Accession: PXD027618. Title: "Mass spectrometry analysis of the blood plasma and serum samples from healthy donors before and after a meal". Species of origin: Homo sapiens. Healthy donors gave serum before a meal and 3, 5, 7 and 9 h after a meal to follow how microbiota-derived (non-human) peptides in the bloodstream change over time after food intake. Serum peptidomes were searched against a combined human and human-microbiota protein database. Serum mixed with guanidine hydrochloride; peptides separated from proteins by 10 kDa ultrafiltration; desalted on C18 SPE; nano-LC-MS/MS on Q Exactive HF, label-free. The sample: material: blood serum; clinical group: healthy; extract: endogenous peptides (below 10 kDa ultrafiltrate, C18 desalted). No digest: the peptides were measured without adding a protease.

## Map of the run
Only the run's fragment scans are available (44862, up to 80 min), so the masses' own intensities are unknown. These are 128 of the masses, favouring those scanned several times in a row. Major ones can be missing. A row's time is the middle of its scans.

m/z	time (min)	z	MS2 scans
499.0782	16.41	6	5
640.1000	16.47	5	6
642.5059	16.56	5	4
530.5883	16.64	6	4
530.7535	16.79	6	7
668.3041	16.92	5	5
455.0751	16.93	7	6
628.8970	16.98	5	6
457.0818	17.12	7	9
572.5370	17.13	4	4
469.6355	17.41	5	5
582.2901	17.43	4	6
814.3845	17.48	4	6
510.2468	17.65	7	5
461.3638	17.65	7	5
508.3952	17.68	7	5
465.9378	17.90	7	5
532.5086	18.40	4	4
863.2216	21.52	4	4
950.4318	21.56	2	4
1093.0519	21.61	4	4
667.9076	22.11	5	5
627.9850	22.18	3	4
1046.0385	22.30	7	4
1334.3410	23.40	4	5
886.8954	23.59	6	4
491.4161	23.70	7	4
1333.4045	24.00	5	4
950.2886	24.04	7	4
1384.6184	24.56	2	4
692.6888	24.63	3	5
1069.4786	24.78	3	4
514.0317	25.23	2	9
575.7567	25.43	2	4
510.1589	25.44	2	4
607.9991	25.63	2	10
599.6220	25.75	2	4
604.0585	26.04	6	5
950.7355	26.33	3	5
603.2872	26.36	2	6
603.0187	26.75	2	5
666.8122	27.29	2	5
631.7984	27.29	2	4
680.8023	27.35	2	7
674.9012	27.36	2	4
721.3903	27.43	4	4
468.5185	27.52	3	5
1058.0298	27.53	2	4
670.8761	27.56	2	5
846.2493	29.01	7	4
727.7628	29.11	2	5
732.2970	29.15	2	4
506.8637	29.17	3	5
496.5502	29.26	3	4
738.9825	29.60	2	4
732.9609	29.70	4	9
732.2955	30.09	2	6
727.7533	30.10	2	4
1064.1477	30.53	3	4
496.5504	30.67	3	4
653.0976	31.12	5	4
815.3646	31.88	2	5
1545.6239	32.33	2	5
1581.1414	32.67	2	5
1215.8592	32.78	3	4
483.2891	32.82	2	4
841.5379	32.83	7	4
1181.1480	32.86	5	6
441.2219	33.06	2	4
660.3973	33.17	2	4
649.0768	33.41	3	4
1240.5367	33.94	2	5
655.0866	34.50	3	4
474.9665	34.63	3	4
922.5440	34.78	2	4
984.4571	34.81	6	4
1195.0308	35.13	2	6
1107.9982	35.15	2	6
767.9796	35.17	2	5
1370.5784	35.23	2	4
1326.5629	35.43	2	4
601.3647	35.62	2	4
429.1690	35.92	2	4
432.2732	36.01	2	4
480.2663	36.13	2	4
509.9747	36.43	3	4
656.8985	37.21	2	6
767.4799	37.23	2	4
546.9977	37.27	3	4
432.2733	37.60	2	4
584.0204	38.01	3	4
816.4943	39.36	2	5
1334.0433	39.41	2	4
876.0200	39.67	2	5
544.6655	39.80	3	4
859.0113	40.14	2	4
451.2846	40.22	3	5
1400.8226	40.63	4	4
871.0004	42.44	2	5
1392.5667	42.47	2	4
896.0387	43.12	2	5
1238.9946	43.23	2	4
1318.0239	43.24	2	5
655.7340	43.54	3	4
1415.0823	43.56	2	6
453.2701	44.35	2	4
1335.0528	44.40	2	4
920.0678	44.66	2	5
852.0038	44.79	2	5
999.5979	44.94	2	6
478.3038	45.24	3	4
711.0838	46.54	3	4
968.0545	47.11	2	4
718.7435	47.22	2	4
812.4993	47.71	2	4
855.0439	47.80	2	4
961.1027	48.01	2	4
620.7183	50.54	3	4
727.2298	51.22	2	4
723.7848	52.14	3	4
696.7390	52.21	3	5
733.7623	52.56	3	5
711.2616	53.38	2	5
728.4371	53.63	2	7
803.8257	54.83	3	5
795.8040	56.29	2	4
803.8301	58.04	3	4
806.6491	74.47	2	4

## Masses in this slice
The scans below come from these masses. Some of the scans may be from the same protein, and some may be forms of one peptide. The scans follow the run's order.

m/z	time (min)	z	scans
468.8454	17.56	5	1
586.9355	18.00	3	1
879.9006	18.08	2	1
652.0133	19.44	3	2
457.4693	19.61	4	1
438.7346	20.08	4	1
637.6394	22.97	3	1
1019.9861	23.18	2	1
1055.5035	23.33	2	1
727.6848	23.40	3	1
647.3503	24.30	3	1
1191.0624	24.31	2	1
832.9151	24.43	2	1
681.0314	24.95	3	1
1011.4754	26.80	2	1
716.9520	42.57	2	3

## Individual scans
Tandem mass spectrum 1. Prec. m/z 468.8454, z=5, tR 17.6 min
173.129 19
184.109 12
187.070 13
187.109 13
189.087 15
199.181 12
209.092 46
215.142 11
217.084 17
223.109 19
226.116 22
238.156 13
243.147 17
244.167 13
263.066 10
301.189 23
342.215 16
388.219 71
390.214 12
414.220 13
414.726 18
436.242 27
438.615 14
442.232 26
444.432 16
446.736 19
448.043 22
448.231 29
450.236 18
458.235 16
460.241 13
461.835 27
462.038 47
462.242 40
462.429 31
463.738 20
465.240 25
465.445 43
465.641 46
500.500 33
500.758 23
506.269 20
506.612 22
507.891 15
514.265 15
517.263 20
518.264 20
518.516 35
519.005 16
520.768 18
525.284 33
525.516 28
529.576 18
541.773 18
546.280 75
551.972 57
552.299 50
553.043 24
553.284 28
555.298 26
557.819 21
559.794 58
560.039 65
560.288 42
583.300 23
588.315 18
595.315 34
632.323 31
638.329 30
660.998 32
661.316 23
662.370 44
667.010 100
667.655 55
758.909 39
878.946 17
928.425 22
Possible identities: {"NKVSEEHDVLRKKEMESGPK": "90%"}
Peak assignments: [(244.167, "y2"), (301.189, "y3"), (388.219, "y4"), (517.263, "y5"), (595.315, "y10++"), (758.909, "y13++"), (506.269, "y13+++"), (551.972, "y14+++"), (667.010, "y17+++"), (243.147, "b2"), (342.215, "b3"), (226.116, "b2-NH3"), (465.240, "parent-H2O^5"), (465.445, "parent-NH3^5"), (465.641, "parent-NH3^5 M+1")]

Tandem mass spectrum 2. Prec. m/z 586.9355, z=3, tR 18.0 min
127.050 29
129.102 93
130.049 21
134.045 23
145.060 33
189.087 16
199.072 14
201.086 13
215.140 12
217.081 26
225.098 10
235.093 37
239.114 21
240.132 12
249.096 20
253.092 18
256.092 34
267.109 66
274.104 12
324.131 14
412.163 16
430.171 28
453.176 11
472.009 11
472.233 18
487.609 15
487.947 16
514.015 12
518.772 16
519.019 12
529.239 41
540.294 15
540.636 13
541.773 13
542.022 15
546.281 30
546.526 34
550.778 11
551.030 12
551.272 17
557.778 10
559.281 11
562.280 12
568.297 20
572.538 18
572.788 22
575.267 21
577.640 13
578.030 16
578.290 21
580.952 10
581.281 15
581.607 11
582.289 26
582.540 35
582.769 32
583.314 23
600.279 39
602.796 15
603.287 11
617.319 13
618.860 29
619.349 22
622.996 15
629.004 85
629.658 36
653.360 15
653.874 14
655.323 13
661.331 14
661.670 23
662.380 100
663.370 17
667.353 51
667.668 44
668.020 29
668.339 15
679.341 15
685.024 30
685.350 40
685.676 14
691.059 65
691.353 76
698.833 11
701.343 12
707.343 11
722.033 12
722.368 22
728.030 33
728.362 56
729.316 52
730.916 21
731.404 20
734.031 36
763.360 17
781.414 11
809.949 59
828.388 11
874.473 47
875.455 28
Possible identities: {"HEYVAEVEKHSSQTD": "99%"}
Peak assignments: [(134.045, "y1"), (235.093, "y2"), (267.109, "b2"), (430.171, "b3"), (529.239, "b4"), (600.279, "b5"), (729.316, "b6"), (828.388, "b7"), (698.833, "b12++"), (217.081, "y2-H2O"), (249.096, "b2-H2O"), (412.163, "b3-H2O"), (602.796, "b10-H2O++"), (603.287, "b10-NH3++"), (239.114, "a2")]

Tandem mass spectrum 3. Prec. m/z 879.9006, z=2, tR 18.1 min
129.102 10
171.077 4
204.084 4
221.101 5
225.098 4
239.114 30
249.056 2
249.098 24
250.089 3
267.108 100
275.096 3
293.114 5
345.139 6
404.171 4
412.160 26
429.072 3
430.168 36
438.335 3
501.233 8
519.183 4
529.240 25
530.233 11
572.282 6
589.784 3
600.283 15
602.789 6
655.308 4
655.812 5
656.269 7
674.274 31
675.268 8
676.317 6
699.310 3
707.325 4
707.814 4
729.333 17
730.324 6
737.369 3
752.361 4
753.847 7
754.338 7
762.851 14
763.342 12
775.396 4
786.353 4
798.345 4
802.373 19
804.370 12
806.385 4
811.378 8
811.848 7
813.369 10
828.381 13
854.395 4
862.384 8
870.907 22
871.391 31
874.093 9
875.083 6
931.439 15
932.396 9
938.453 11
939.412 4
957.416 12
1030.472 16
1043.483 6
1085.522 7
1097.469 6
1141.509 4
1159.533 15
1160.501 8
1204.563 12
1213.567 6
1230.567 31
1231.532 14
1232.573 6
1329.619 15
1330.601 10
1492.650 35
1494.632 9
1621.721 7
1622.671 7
Same neutral mass as scan 2, in a different charge state and at about the same time. Recurring here: scan 2's b2, b3, b4, b5, b6 and b7.
Possible identities: {"HEYVAEVEKHSSQTD": "99%"}
Peak assignments: [(674.274, "y6"), (802.373, "y7"), (1030.472, "y9"), (1159.533, "y10"), (1230.567, "y11"), (1329.619, "y12"), (1621.721, "y14"), (811.378, "y14++"), (267.108, "b2"), (430.168, "b3"), (529.240, "b4"), (600.283, "b5"), (729.333, "b6"), (828.381, "b7"), (957.416, "b8"), (1085.522, "b9"), (655.308, "b11++"), (762.851, "b13++"), (813.369, "b14++"), (345.139, "y3-H2O"), (656.269, "y6-H2O"), (1141.509, "y10-H2O"), (249.098, "b2-H2O"), (412.160, "b3-H2O"), (939.412, "b8-H2O"), (1204.563, "b10-H2O"), (602.789, "b10-H2O++"), (753.847, "b13-H2O++"), (754.338, "b13-NH3++"), (804.370, "b14-H2O++"), (239.114, "a2"), (572.282, "a5"), (870.907, "parent-H2O++"), (871.391, "parent-NH3++"), (225.098, "internal HS"), (293.114, "internal EY"), (655.812, "b11++ M+1")]

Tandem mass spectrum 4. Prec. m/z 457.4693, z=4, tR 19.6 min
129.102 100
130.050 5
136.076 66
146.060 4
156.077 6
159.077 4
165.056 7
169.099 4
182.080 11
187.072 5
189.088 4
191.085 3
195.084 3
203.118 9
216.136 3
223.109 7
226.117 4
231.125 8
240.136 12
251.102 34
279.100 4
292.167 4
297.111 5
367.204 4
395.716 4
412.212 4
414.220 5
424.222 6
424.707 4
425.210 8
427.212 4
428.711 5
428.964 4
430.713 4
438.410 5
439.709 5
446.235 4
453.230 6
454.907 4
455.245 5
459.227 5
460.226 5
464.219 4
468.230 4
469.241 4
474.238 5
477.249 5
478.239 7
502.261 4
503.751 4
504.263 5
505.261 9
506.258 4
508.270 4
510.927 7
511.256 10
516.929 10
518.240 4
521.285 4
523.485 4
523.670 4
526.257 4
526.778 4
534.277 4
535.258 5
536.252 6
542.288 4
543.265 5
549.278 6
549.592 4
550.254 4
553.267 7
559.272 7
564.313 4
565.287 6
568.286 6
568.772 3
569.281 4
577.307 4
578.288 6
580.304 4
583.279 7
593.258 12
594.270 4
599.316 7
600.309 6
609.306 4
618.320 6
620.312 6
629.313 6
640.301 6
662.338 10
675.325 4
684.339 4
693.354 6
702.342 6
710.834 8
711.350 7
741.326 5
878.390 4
Possible identities: {"DYKGEVEKHTSQKDY": "99%"}
Peak assignments: [(182.080, "y1"), (297.111, "y2"), (425.210, "y3"), (553.267, "y4"), (640.301, "y5"), (878.390, "y7"), (439.709, "y7++"), (503.751, "y8++"), (568.286, "y9++"), (412.212, "y10+++"), (710.834, "y12++"), (474.238, "y12+++"), (516.929, "y13+++"), (279.100, "b2"), (464.219, "b4"), (593.258, "b5"), (468.230, "b12+++"), (510.927, "b13+++"), (549.278, "b14+++"), (535.258, "y4-H2O"), (559.272, "y9-H2O++"), (609.306, "y10-NH3++"), (702.342, "y12-NH3++"), (251.102, "a2"), (459.227, "internal SQKD"), (136.076, "imm(Y)")]

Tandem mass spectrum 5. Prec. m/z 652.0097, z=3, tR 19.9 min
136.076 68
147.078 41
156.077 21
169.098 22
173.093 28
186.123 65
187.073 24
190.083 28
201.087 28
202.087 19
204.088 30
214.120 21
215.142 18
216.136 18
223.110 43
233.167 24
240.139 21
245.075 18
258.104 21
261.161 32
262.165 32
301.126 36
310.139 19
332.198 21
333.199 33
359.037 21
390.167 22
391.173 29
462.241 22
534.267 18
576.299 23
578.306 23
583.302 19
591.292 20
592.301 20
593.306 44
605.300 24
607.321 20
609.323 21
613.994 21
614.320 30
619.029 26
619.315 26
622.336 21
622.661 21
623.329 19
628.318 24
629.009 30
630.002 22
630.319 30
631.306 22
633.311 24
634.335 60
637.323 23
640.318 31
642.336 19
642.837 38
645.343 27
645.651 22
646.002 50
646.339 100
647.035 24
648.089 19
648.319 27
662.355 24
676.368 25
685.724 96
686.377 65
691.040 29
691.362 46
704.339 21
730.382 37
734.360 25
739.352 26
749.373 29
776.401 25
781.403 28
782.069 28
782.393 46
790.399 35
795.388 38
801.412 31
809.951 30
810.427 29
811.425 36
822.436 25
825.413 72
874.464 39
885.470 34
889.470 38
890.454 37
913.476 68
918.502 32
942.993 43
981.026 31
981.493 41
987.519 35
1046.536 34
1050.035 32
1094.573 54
Possible identities: {"KGFGGQYGIQKDRVDKSA": "99%"}
Peak assignments: [(790.399, "y7"), (918.502, "y8"), (811.425, "y15++"), (913.476, "y17++"), (186.123, "b2"), (333.199, "b3"), (795.388, "b8"), (640.318, "b12++"), (825.413, "b15++"), (889.470, "b16++"), (169.098, "b2-NH3"), (890.454, "b9-H2O"), (646.002, "parent-H2O+++"), (646.339, "parent-NH3+++"), (136.076, "imm(Y)")]

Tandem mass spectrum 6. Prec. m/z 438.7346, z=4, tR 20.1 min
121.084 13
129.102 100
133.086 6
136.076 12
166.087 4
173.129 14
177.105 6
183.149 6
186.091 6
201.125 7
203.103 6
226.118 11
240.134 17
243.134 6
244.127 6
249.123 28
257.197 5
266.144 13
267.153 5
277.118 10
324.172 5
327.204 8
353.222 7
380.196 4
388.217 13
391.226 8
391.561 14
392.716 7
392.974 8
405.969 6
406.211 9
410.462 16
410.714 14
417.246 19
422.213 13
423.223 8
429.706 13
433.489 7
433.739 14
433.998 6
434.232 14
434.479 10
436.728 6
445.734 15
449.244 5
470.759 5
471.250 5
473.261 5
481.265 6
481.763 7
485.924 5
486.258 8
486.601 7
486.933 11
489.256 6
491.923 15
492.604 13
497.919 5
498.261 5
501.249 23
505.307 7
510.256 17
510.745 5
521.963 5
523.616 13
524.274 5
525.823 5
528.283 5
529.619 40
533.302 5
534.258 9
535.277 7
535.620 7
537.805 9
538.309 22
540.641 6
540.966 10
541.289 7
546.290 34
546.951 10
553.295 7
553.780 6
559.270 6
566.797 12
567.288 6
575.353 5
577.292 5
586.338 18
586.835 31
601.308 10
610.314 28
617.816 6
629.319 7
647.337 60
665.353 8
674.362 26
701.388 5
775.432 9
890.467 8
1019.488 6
Possible identities: {"FEKKSLEDKTEREL": "99%"}
Peak assignments: [(417.246, "y3"), (546.290, "y4"), (647.337, "y5"), (324.172, "y5++"), (775.432, "y6"), (388.217, "y6++"), (890.467, "y7"), (445.734, "y7++"), (1019.488, "y8"), (510.256, "y8++"), (566.797, "y9++"), (610.314, "y10++"), (674.362, "y11++"), (492.604, "y12+++"), (535.620, "y13+++"), (277.118, "b2"), (533.302, "b4"), (489.256, "b8++"), (553.295, "b9++"), (243.134, "y2-H2O"), (528.283, "y4-H2O"), (629.319, "y5-H2O"), (436.728, "y7-H2O++"), (501.249, "y8-H2O++"), (601.308, "y10-H2O++"), (665.353, "y11-H2O++"), (423.223, "b7-NH3++"), (249.123, "a2"), (434.232, "parent-H2O++++"), (434.479, "parent-NH3++++"), (486.258, "internal LEDK")]

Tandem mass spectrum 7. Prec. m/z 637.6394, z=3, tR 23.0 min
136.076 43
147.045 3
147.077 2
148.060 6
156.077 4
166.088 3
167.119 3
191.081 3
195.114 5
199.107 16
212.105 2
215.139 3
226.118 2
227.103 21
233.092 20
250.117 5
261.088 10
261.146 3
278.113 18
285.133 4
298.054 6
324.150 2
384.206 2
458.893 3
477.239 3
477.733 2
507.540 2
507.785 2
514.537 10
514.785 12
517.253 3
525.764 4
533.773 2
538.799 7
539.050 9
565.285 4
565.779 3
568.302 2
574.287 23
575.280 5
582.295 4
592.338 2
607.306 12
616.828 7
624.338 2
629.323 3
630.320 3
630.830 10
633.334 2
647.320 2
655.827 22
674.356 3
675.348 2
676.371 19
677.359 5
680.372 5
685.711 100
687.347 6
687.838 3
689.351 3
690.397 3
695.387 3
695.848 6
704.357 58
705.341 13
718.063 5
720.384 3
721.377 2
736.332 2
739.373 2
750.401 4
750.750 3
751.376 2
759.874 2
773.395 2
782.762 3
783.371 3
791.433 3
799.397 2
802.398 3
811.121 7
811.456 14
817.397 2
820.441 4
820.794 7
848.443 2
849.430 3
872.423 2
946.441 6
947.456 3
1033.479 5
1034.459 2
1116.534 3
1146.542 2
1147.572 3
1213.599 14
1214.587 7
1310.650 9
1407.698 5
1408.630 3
Possible identities: {"YNPEPPPPRTHYSNIE": "99%"}
Peak assignments: [(148.060, "y1"), (261.146, "y2"), (1116.534, "y9"), (1213.599, "y10"), (607.306, "y10++"), (1310.650, "y11"), (655.827, "y11++"), (1407.698, "y12"), (704.357, "y12++"), (817.397, "y14++"), (278.113, "b2"), (575.280, "b10++"), (647.320, "y11-NH3++"), (695.848, "y12-NH3++"), (261.088, "b2-NH3"), (759.874, "b13-H2O++"), (250.117, "a2"), (136.076, "imm(Y)")]

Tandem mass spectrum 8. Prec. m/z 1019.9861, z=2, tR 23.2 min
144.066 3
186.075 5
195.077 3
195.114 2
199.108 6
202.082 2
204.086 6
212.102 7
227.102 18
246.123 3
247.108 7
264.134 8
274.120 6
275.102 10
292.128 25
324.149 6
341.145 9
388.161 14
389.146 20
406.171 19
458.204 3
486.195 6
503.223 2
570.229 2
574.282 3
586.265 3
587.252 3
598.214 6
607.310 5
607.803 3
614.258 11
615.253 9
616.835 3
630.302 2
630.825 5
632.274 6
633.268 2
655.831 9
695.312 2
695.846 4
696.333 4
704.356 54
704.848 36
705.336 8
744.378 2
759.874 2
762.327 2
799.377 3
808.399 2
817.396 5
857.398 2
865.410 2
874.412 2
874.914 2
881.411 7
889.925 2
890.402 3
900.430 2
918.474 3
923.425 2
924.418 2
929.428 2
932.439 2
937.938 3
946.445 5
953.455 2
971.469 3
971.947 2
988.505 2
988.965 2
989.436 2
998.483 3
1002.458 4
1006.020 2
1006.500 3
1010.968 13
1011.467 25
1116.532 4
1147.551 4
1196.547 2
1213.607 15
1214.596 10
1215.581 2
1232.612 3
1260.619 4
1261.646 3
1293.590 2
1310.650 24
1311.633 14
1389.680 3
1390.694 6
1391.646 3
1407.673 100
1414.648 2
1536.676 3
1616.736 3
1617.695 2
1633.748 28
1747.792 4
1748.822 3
Against scan 7, this peptide measures about 128.06 Da heavier. The peaks in common include that scan's y9, y10, y10++, y11, y11++, y12++ and y14++. Moved by the same mass: that scan's b2 to 406.171 (b3 here).
Possible identities: {"QYNPEPPPPRTHYSNIE": "99%"}
Peak assignments: [(762.327, "y6"), (1116.532, "y9"), (1213.607, "y10"), (607.310, "y10++"), (1310.650, "y11"), (655.831, "y11++"), (704.356, "y12++"), (817.396, "y14++"), (874.412, "y15++"), (292.128, "b2"), (406.171, "b3"), (503.223, "b4"), (632.274, "b5"), (923.425, "b8"), (889.925, "b15++"), (946.445, "b16++"), (1196.547, "y10-NH3"), (1389.680, "y12-H2O"), (1390.694, "y12-NH3"), (695.846, "y12-NH3++"), (759.874, "y13-H2O++"), (808.399, "y14-H2O++"), (865.410, "y15-H2O++"), (274.120, "b2-H2O"), (275.102, "b2-NH3"), (388.161, "b3-H2O"), (389.146, "b3-NH3"), (486.195, "b4-NH3"), (614.258, "b5-H2O"), (615.253, "b5-NH3"), (1002.458, "b9-H2O"), (1260.619, "b11-NH3"), (630.302, "b11-H2O++"), (881.411, "b15-NH3++"), (937.938, "b16-NH3++"), (264.134, "a2"), (1010.968, "parent-H2O++"), (1011.467, "parent-NH3++"), (195.114, "internal PP"), (199.108, "internal PE-CO"), (202.082, "internal SN"), (212.102, "internal NP"), (227.102, "internal PE"), (341.145, "internal NPE"), (874.914, "y15++ M+1")]

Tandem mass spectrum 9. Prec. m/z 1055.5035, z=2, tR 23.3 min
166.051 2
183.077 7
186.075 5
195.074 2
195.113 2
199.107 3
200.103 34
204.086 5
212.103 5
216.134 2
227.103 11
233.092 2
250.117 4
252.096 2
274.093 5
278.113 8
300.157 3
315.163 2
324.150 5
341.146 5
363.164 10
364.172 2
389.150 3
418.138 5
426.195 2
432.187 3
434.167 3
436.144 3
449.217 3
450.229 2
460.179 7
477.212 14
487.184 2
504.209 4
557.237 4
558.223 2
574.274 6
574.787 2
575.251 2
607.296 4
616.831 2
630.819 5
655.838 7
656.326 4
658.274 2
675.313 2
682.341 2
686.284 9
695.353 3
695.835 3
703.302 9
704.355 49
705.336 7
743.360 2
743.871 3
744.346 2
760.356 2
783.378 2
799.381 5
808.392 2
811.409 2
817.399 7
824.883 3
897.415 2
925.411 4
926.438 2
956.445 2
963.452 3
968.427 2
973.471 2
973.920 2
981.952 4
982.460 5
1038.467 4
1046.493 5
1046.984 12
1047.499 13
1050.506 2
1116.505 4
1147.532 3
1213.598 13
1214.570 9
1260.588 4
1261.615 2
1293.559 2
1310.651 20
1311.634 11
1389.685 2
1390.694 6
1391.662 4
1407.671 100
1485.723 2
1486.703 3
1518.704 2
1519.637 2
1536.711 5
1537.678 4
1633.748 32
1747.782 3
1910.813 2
Relative to scan 8, this peptide measures about 71.03 Da heavier. Shared peaks include that scan's y10, y10++, y11, y11++, y12++ and y14++. Moved by the same mass: that scan's b2 to 363.164 (b3 here), b3 to 477.212 (b4 here), b5 to 703.302 (b6 here).
Possible identities: {"AQYNPEPPPPRTHYSNIE": "90%"}
Peak assignments: [(1213.598, "y10"), (607.296, "y10++"), (1310.651, "y11"), (655.838, "y11++"), (704.355, "y12++"), (817.399, "y14++"), (200.103, "b2"), (363.164, "b3"), (477.212, "b4"), (703.302, "b6"), (897.415, "b8"), (1485.723, "b13"), (743.360, "b13++"), (824.883, "b14++"), (1389.685, "y12-H2O"), (1390.694, "y12-NH3"), (695.353, "y12-H2O++"), (695.835, "y12-NH3++"), (1518.704, "y13-H2O"), (760.356, "y13-NH3++"), (808.392, "y14-H2O++"), (183.077, "b2-NH3"), (460.179, "b4-NH3"), (557.237, "b5-NH3"), (686.284, "b6-NH3"), (973.471, "b17-NH3++"), (449.217, "a4"), (675.313, "a6"), (1046.493, "parent-H2O++"), (1046.984, "parent-NH3++"), (341.146, "internal NPE"), (504.209, "internal YNPE")]

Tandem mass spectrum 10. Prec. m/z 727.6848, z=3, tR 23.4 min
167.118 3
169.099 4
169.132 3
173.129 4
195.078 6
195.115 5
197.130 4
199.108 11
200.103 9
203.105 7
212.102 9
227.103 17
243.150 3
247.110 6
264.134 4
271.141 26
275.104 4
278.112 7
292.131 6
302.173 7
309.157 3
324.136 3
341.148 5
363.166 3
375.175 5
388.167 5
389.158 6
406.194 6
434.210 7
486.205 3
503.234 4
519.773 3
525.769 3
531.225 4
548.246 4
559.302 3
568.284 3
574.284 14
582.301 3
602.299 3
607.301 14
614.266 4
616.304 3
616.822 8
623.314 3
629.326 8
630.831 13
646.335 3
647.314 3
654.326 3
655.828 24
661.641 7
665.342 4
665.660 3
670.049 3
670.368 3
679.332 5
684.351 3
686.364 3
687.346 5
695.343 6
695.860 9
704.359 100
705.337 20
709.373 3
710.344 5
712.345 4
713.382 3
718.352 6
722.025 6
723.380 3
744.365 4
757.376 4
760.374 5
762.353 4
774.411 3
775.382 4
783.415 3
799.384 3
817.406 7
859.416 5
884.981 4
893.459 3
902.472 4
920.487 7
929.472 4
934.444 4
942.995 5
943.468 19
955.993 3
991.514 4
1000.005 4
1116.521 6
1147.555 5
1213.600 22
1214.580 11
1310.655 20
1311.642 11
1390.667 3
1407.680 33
Against scan 9, the neutral mass is about 71.04 Da heavier. The peaks in common include that scan's y10, y10++, y11, y11++, y12++ and y14++. Moved by the same mass: that scan's b2 to 271.141 (b3 here), b3 to 434.210 (b4 here), b4 to 548.246 (b5 here).
Possible identities: {"AAQYNPEPPPPRTHYSNIE": "90%"}
Peak assignments: [(762.353, "y6"), (1213.600, "y10"), (607.301, "y10++"), (1310.655, "y11"), (655.828, "y11++"), (1407.680, "y12"), (704.359, "y12++"), (817.406, "y14++"), (271.141, "b3"), (434.210, "b4"), (548.246, "b5"), (710.344, "b13++"), (647.314, "y11-NH3++"), (1390.667, "y12-NH3"), (695.343, "y12-H2O++"), (760.374, "y13-NH3++"), (531.225, "b5-NH3"), (243.150, "a3"), (167.118, "internal PP-CO"), (195.115, "internal PP"), (199.108, "internal PE-CO"), (200.103, "internal AQ"), (212.102, "internal NP"), (227.103, "internal PE"), (264.134, "internal QY-CO"), (278.112, "internal YN"), (292.131, "internal QY"), (341.148, "internal NPE"), (363.166, "internal AQY")]

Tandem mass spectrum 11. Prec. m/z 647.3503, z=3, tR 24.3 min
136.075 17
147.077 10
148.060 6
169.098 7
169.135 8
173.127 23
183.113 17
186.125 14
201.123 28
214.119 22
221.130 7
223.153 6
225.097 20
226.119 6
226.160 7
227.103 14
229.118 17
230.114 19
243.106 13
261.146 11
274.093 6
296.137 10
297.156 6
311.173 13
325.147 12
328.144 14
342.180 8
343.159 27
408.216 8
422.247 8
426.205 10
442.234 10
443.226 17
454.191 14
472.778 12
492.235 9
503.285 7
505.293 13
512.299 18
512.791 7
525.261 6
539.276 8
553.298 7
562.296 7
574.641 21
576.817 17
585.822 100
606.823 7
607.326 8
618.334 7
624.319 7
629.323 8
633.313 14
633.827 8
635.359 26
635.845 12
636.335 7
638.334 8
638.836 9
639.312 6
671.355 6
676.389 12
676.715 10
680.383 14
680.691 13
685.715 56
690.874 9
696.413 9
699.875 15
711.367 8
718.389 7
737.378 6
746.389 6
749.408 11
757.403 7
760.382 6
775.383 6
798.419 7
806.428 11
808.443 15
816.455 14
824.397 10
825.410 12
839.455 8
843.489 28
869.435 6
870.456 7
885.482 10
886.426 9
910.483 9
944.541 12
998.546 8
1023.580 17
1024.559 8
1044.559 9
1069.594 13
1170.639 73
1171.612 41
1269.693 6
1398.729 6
Possible identities: {"VTQNVEVPETPKASKALE": "99%"}
Peak assignments: [(148.060, "y1"), (261.146, "y2"), (618.334, "y6"), (843.489, "y8"), (422.247, "y8++"), (944.541, "y9"), (472.778, "y9++"), (1170.639, "y11"), (585.822, "y11++"), (1269.693, "y12"), (635.359, "y12++"), (1398.729, "y13"), (699.875, "y13++"), (749.408, "y14++"), (806.428, "y15++"), (870.456, "y16++"), (201.123, "b2"), (443.226, "b4"), (576.817, "y11-H2O++"), (690.874, "y13-H2O++"), (183.113, "b2-H2O"), (311.173, "b3-H2O"), (426.205, "b4-NH3"), (525.261, "b5-NH3"), (173.127, "a2"), (325.147, "internal NVE-H2O"), (343.159, "internal NVE"), (553.298, "internal PETPK")]

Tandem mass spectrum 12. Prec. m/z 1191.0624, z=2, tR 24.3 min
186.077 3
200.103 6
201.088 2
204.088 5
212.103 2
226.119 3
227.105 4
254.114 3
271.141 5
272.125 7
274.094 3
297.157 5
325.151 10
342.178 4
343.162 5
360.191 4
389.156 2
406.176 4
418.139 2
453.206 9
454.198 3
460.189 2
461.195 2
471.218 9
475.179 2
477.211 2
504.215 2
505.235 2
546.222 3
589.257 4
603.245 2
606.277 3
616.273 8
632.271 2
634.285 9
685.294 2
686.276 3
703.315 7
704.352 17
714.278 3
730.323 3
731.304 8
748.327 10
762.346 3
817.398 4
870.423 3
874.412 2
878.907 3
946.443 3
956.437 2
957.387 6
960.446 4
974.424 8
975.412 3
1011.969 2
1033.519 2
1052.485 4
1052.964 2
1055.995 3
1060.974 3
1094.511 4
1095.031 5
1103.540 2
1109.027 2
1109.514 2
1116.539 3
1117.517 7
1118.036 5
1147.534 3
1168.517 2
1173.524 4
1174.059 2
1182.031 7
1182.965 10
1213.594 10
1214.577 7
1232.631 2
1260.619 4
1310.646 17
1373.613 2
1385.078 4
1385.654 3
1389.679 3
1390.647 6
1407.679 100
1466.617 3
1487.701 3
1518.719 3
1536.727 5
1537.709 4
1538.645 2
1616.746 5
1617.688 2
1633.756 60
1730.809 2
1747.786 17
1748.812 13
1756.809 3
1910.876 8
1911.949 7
Compared with scan 10, the neutral mass is about 200.08 Da heavier. Shared peaks include that scan's y6, y10, y11, y12, y12++ and y14++. Shifted by that mass: scan 10's b3 to 471.218 (b5 here), b4 to 634.285 (b6 here), b5 to 748.327 (b7 here).
Possible identities: {"EAAAQYNPEPPPPRTHYSNIE": "99%"}
Peak assignments: [(762.346, "y6"), (1116.539, "y9"), (1213.594, "y10"), (1310.646, "y11"), (1407.679, "y12"), (704.352, "y12++"), (1536.727, "y13"), (817.398, "y14++"), (874.412, "y15++"), (1910.876, "y16"), (201.088, "b2"), (272.125, "b3"), (343.162, "b4"), (471.218, "b5"), (634.285, "b6"), (748.327, "b7"), (974.424, "b9"), (1168.517, "b11"), (1518.719, "b14"), (1756.809, "b16"), (878.907, "b16++"), (960.446, "b17++"), (1060.974, "b19++"), (1117.517, "b20++"), (1389.679, "y12-H2O"), (1616.746, "y14-NH3"), (1730.809, "y15-NH3"), (1118.036, "y20-NH3++"), (254.114, "b3-H2O"), (325.151, "b4-H2O"), (453.206, "b5-H2O"), (454.198, "b5-NH3"), (616.273, "b6-H2O"), (730.323, "b7-H2O"), (731.304, "b7-NH3"), (957.387, "b9-NH3"), (870.423, "b16-NH3++"), (1052.485, "b19-NH3++"), (1109.027, "b20-NH3++"), (200.103, "internal AQ"), (212.103, "internal NP"), (271.141, "internal AAQ"), (342.178, "internal AAAQ")]

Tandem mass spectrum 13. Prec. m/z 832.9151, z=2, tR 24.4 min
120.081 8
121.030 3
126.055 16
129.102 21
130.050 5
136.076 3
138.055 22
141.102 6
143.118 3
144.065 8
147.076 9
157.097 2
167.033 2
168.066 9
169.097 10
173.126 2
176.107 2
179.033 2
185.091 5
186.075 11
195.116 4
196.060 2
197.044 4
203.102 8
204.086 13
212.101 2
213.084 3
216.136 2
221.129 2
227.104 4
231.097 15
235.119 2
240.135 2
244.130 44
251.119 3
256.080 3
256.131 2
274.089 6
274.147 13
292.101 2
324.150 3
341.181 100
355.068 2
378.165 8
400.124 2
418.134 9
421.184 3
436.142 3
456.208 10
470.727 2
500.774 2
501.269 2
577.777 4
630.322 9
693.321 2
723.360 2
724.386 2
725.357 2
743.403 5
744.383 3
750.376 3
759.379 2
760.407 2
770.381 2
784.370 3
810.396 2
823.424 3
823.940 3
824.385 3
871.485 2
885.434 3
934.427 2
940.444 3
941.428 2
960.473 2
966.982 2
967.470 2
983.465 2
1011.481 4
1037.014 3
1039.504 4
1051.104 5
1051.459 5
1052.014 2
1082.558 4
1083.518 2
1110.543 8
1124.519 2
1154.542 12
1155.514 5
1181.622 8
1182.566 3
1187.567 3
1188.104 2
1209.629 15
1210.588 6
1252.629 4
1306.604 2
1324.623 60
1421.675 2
Possible identities: {"GIPGDRESQAVVDPPQ": "99%"}
Peak assignments: [(147.076, "y1"), (244.130, "y2"), (341.181, "y3"), (456.208, "y4"), (725.357, "b7"), (940.444, "b9"), (470.727, "b9++"), (1011.481, "b10"), (1110.543, "b11"), (1209.629, "b12"), (130.050, "y1-NH3"), (227.104, "y2-NH3"), (324.150, "y3-NH3"), (143.118, "a2"), (1082.558, "a11"), (1181.622, "a12"), (185.091, "internal DP-CO"), (213.084, "internal DP")]

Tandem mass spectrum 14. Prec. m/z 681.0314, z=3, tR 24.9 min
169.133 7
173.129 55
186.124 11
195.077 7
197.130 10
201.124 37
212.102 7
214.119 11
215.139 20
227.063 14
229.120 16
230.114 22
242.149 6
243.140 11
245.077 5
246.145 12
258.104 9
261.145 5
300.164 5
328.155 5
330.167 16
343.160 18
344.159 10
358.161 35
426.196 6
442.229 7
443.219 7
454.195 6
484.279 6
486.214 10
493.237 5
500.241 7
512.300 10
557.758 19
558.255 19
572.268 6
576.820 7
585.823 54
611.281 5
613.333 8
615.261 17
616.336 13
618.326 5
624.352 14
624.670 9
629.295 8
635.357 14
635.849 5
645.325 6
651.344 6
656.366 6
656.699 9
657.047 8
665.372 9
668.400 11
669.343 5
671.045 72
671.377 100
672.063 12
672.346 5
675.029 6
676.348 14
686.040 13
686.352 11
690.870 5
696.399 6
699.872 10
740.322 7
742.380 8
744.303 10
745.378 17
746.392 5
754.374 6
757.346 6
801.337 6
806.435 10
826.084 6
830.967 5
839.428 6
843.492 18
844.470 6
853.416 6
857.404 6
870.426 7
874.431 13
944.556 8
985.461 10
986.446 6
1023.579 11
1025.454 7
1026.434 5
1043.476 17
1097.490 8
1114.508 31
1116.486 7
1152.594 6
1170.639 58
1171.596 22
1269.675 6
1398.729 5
Relative to scan 11, this peptide measures about 101.04 Da heavier. Shared peaks include that scan's y2, y8, y11, y11++, y12++, y13++ and y15++.
Possible identities: {"TVTQNVEVPETPKASKALE": "90%"}
Peak assignments: [(261.145, "y2"), (843.492, "y8"), (1170.639, "y11"), (585.823, "y11++"), (635.357, "y12++"), (699.872, "y13++"), (806.435, "y15++"), (201.124, "b2"), (576.820, "y11-H2O++"), (690.870, "y13-H2O++"), (754.374, "b7-H2O"), (173.129, "a2"), (675.029, "parent-H2O+++"), (343.160, "internal NVE"), (344.159, "internal TQN"), (442.229, "internal NVEV")]

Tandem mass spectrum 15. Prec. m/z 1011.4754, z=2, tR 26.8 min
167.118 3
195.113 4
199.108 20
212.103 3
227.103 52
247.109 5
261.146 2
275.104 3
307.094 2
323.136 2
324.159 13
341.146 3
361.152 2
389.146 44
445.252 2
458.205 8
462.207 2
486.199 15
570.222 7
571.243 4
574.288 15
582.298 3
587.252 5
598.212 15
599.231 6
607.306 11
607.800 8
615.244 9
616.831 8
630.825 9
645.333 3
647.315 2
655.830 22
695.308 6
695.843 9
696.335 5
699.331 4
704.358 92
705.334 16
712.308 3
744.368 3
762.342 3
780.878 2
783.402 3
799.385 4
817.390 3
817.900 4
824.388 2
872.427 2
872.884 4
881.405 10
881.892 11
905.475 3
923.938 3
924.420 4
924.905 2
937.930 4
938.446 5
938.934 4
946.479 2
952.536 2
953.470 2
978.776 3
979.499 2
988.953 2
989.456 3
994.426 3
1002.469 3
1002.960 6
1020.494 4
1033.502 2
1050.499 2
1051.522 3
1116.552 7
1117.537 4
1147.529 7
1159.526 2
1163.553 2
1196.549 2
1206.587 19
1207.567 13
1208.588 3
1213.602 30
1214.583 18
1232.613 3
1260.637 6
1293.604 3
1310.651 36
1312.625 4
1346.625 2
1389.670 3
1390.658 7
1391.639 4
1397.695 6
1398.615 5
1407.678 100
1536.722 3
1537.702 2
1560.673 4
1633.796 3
Relative to scan 8, this peptide measures about 17.02 Da lighter. The peaks in common include that scan's y6, y9, y10, y10++, y11, y11++, y12++ and y14++. Shifted by that mass, divided by the ion's charge: scan 8's b2 to 275.104, b3 to 389.146, b4 to 486.199, b5 to 615.244, b15++ to 881.405.
Possible identities: {"[Gln->pyro-Glu]-QYNPEPPPPRTHYSNIE": "99%"}
Peak assignments: [(261.146, "y2"), (762.342, "y6"), (1116.552, "y9"), (1213.602, "y10"), (607.306, "y10++"), (1310.651, "y11"), (655.830, "y11++"), (1407.678, "y12"), (704.358, "y12++"), (1536.722, "y13"), (1633.796, "y14"), (817.390, "y14++"), (275.104, "b2"), (389.146, "b3"), (486.199, "b4"), (615.244, "b5"), (712.308, "b6"), (699.331, "b12++"), (780.878, "b13++"), (824.388, "b14++"), (881.405, "b15++"), (937.930, "b16++"), (1196.549, "y10-NH3"), (1293.604, "y11-NH3"), (647.315, "y11-NH3++"), (1389.670, "y12-H2O"), (1390.658, "y12-NH3"), (695.843, "y12-NH3++"), (598.212, "b5-NH3"), (872.884, "b15-NH3++"), (247.109, "a2"), (361.152, "a3"), (458.205, "a4"), (1002.469, "parent-H2O++"), (1002.960, "parent-NH3++"), (167.118, "internal PP-CO"), (195.113, "internal PP"), (199.108, "internal PE-CO"), (212.103, "internal NP"), (227.103, "internal PE"), (323.136, "internal NPE-H2O"), (324.159, "internal PEP"), (341.146, "internal NPE")]

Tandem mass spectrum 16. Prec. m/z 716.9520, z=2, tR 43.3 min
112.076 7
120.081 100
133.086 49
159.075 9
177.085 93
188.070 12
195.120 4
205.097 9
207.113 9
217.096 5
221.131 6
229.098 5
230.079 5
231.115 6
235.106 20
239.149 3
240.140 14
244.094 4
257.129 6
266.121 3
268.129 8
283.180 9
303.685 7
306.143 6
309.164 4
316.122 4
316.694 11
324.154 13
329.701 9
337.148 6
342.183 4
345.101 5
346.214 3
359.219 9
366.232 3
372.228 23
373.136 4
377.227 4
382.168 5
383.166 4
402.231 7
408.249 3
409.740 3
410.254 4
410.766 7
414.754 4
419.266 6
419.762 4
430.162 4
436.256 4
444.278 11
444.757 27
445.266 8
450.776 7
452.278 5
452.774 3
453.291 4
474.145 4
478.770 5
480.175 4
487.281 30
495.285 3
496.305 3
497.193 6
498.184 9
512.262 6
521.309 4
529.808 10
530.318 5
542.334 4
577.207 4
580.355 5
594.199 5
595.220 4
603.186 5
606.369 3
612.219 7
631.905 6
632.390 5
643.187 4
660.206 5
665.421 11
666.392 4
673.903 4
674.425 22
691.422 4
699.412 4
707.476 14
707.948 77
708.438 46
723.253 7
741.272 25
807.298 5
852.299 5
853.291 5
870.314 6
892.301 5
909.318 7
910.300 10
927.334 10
Possible identities: unassigned

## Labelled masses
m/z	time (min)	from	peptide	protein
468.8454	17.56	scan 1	NKVSEEHDVLRKKEMESGPK	HCLS1
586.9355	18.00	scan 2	HEYVAEVEKHSSQTD	HCLS1
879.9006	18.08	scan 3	HEYVAEVEKHSSQTD	HCLS1
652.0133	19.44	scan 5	KGFGGQYGIQKDRVDKSA	HCLS1
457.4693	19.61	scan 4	DYKGEVEKHTSQKDY	HCLS1
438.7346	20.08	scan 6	FEKKSLEDKTEREL	F2
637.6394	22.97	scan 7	YNPEPPPPRTHYSNIE	CAPNS1
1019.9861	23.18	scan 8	QYNPEPPPPRTHYSNIE	CAPNS1
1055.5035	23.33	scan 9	AQYNPEPPPPRTHYSNIE	CAPNS1
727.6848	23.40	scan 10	AAQYNPEPPPPRTHYSNIE	CAPNS1
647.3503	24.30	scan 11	VTQNVEVPETPKASKALE	MAGED2
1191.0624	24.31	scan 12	EAAAQYNPEPPPPRTHYSNIE	CAPNS1
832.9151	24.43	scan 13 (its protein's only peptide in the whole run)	GIPGDRESQAVVDPPQ	RAD23B (rests on one peptide)
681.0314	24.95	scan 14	TVTQNVEVPETPKASKALE	MAGED2
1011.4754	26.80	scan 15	[Gln->pyro-Glu]-QYNPEPPPPRTHYSNIE	CAPNS1
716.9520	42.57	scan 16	unknown	-

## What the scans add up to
- Scans 1, 2, 3, 4 and 5: 4 peptides of Hematopoietic lineage cell-specific protein (HCLS1, P14317). These scans cover residues 59-78, 101-115, 139-153 and 192-209 of its 486 residues.
- Scans 7, 8, 9, 10, 12 and 15: 5 peptides of Calpain small subunit 1 (CAPNS1, P04632). These scans cover residues 71-91 of its 268 residues.
- Scans 11 and 14: 2 peptides of Melanoma-associated antigen D2 (MAGED2, Q9UNF1). These scans cover residues 32-50 of its 606 residues.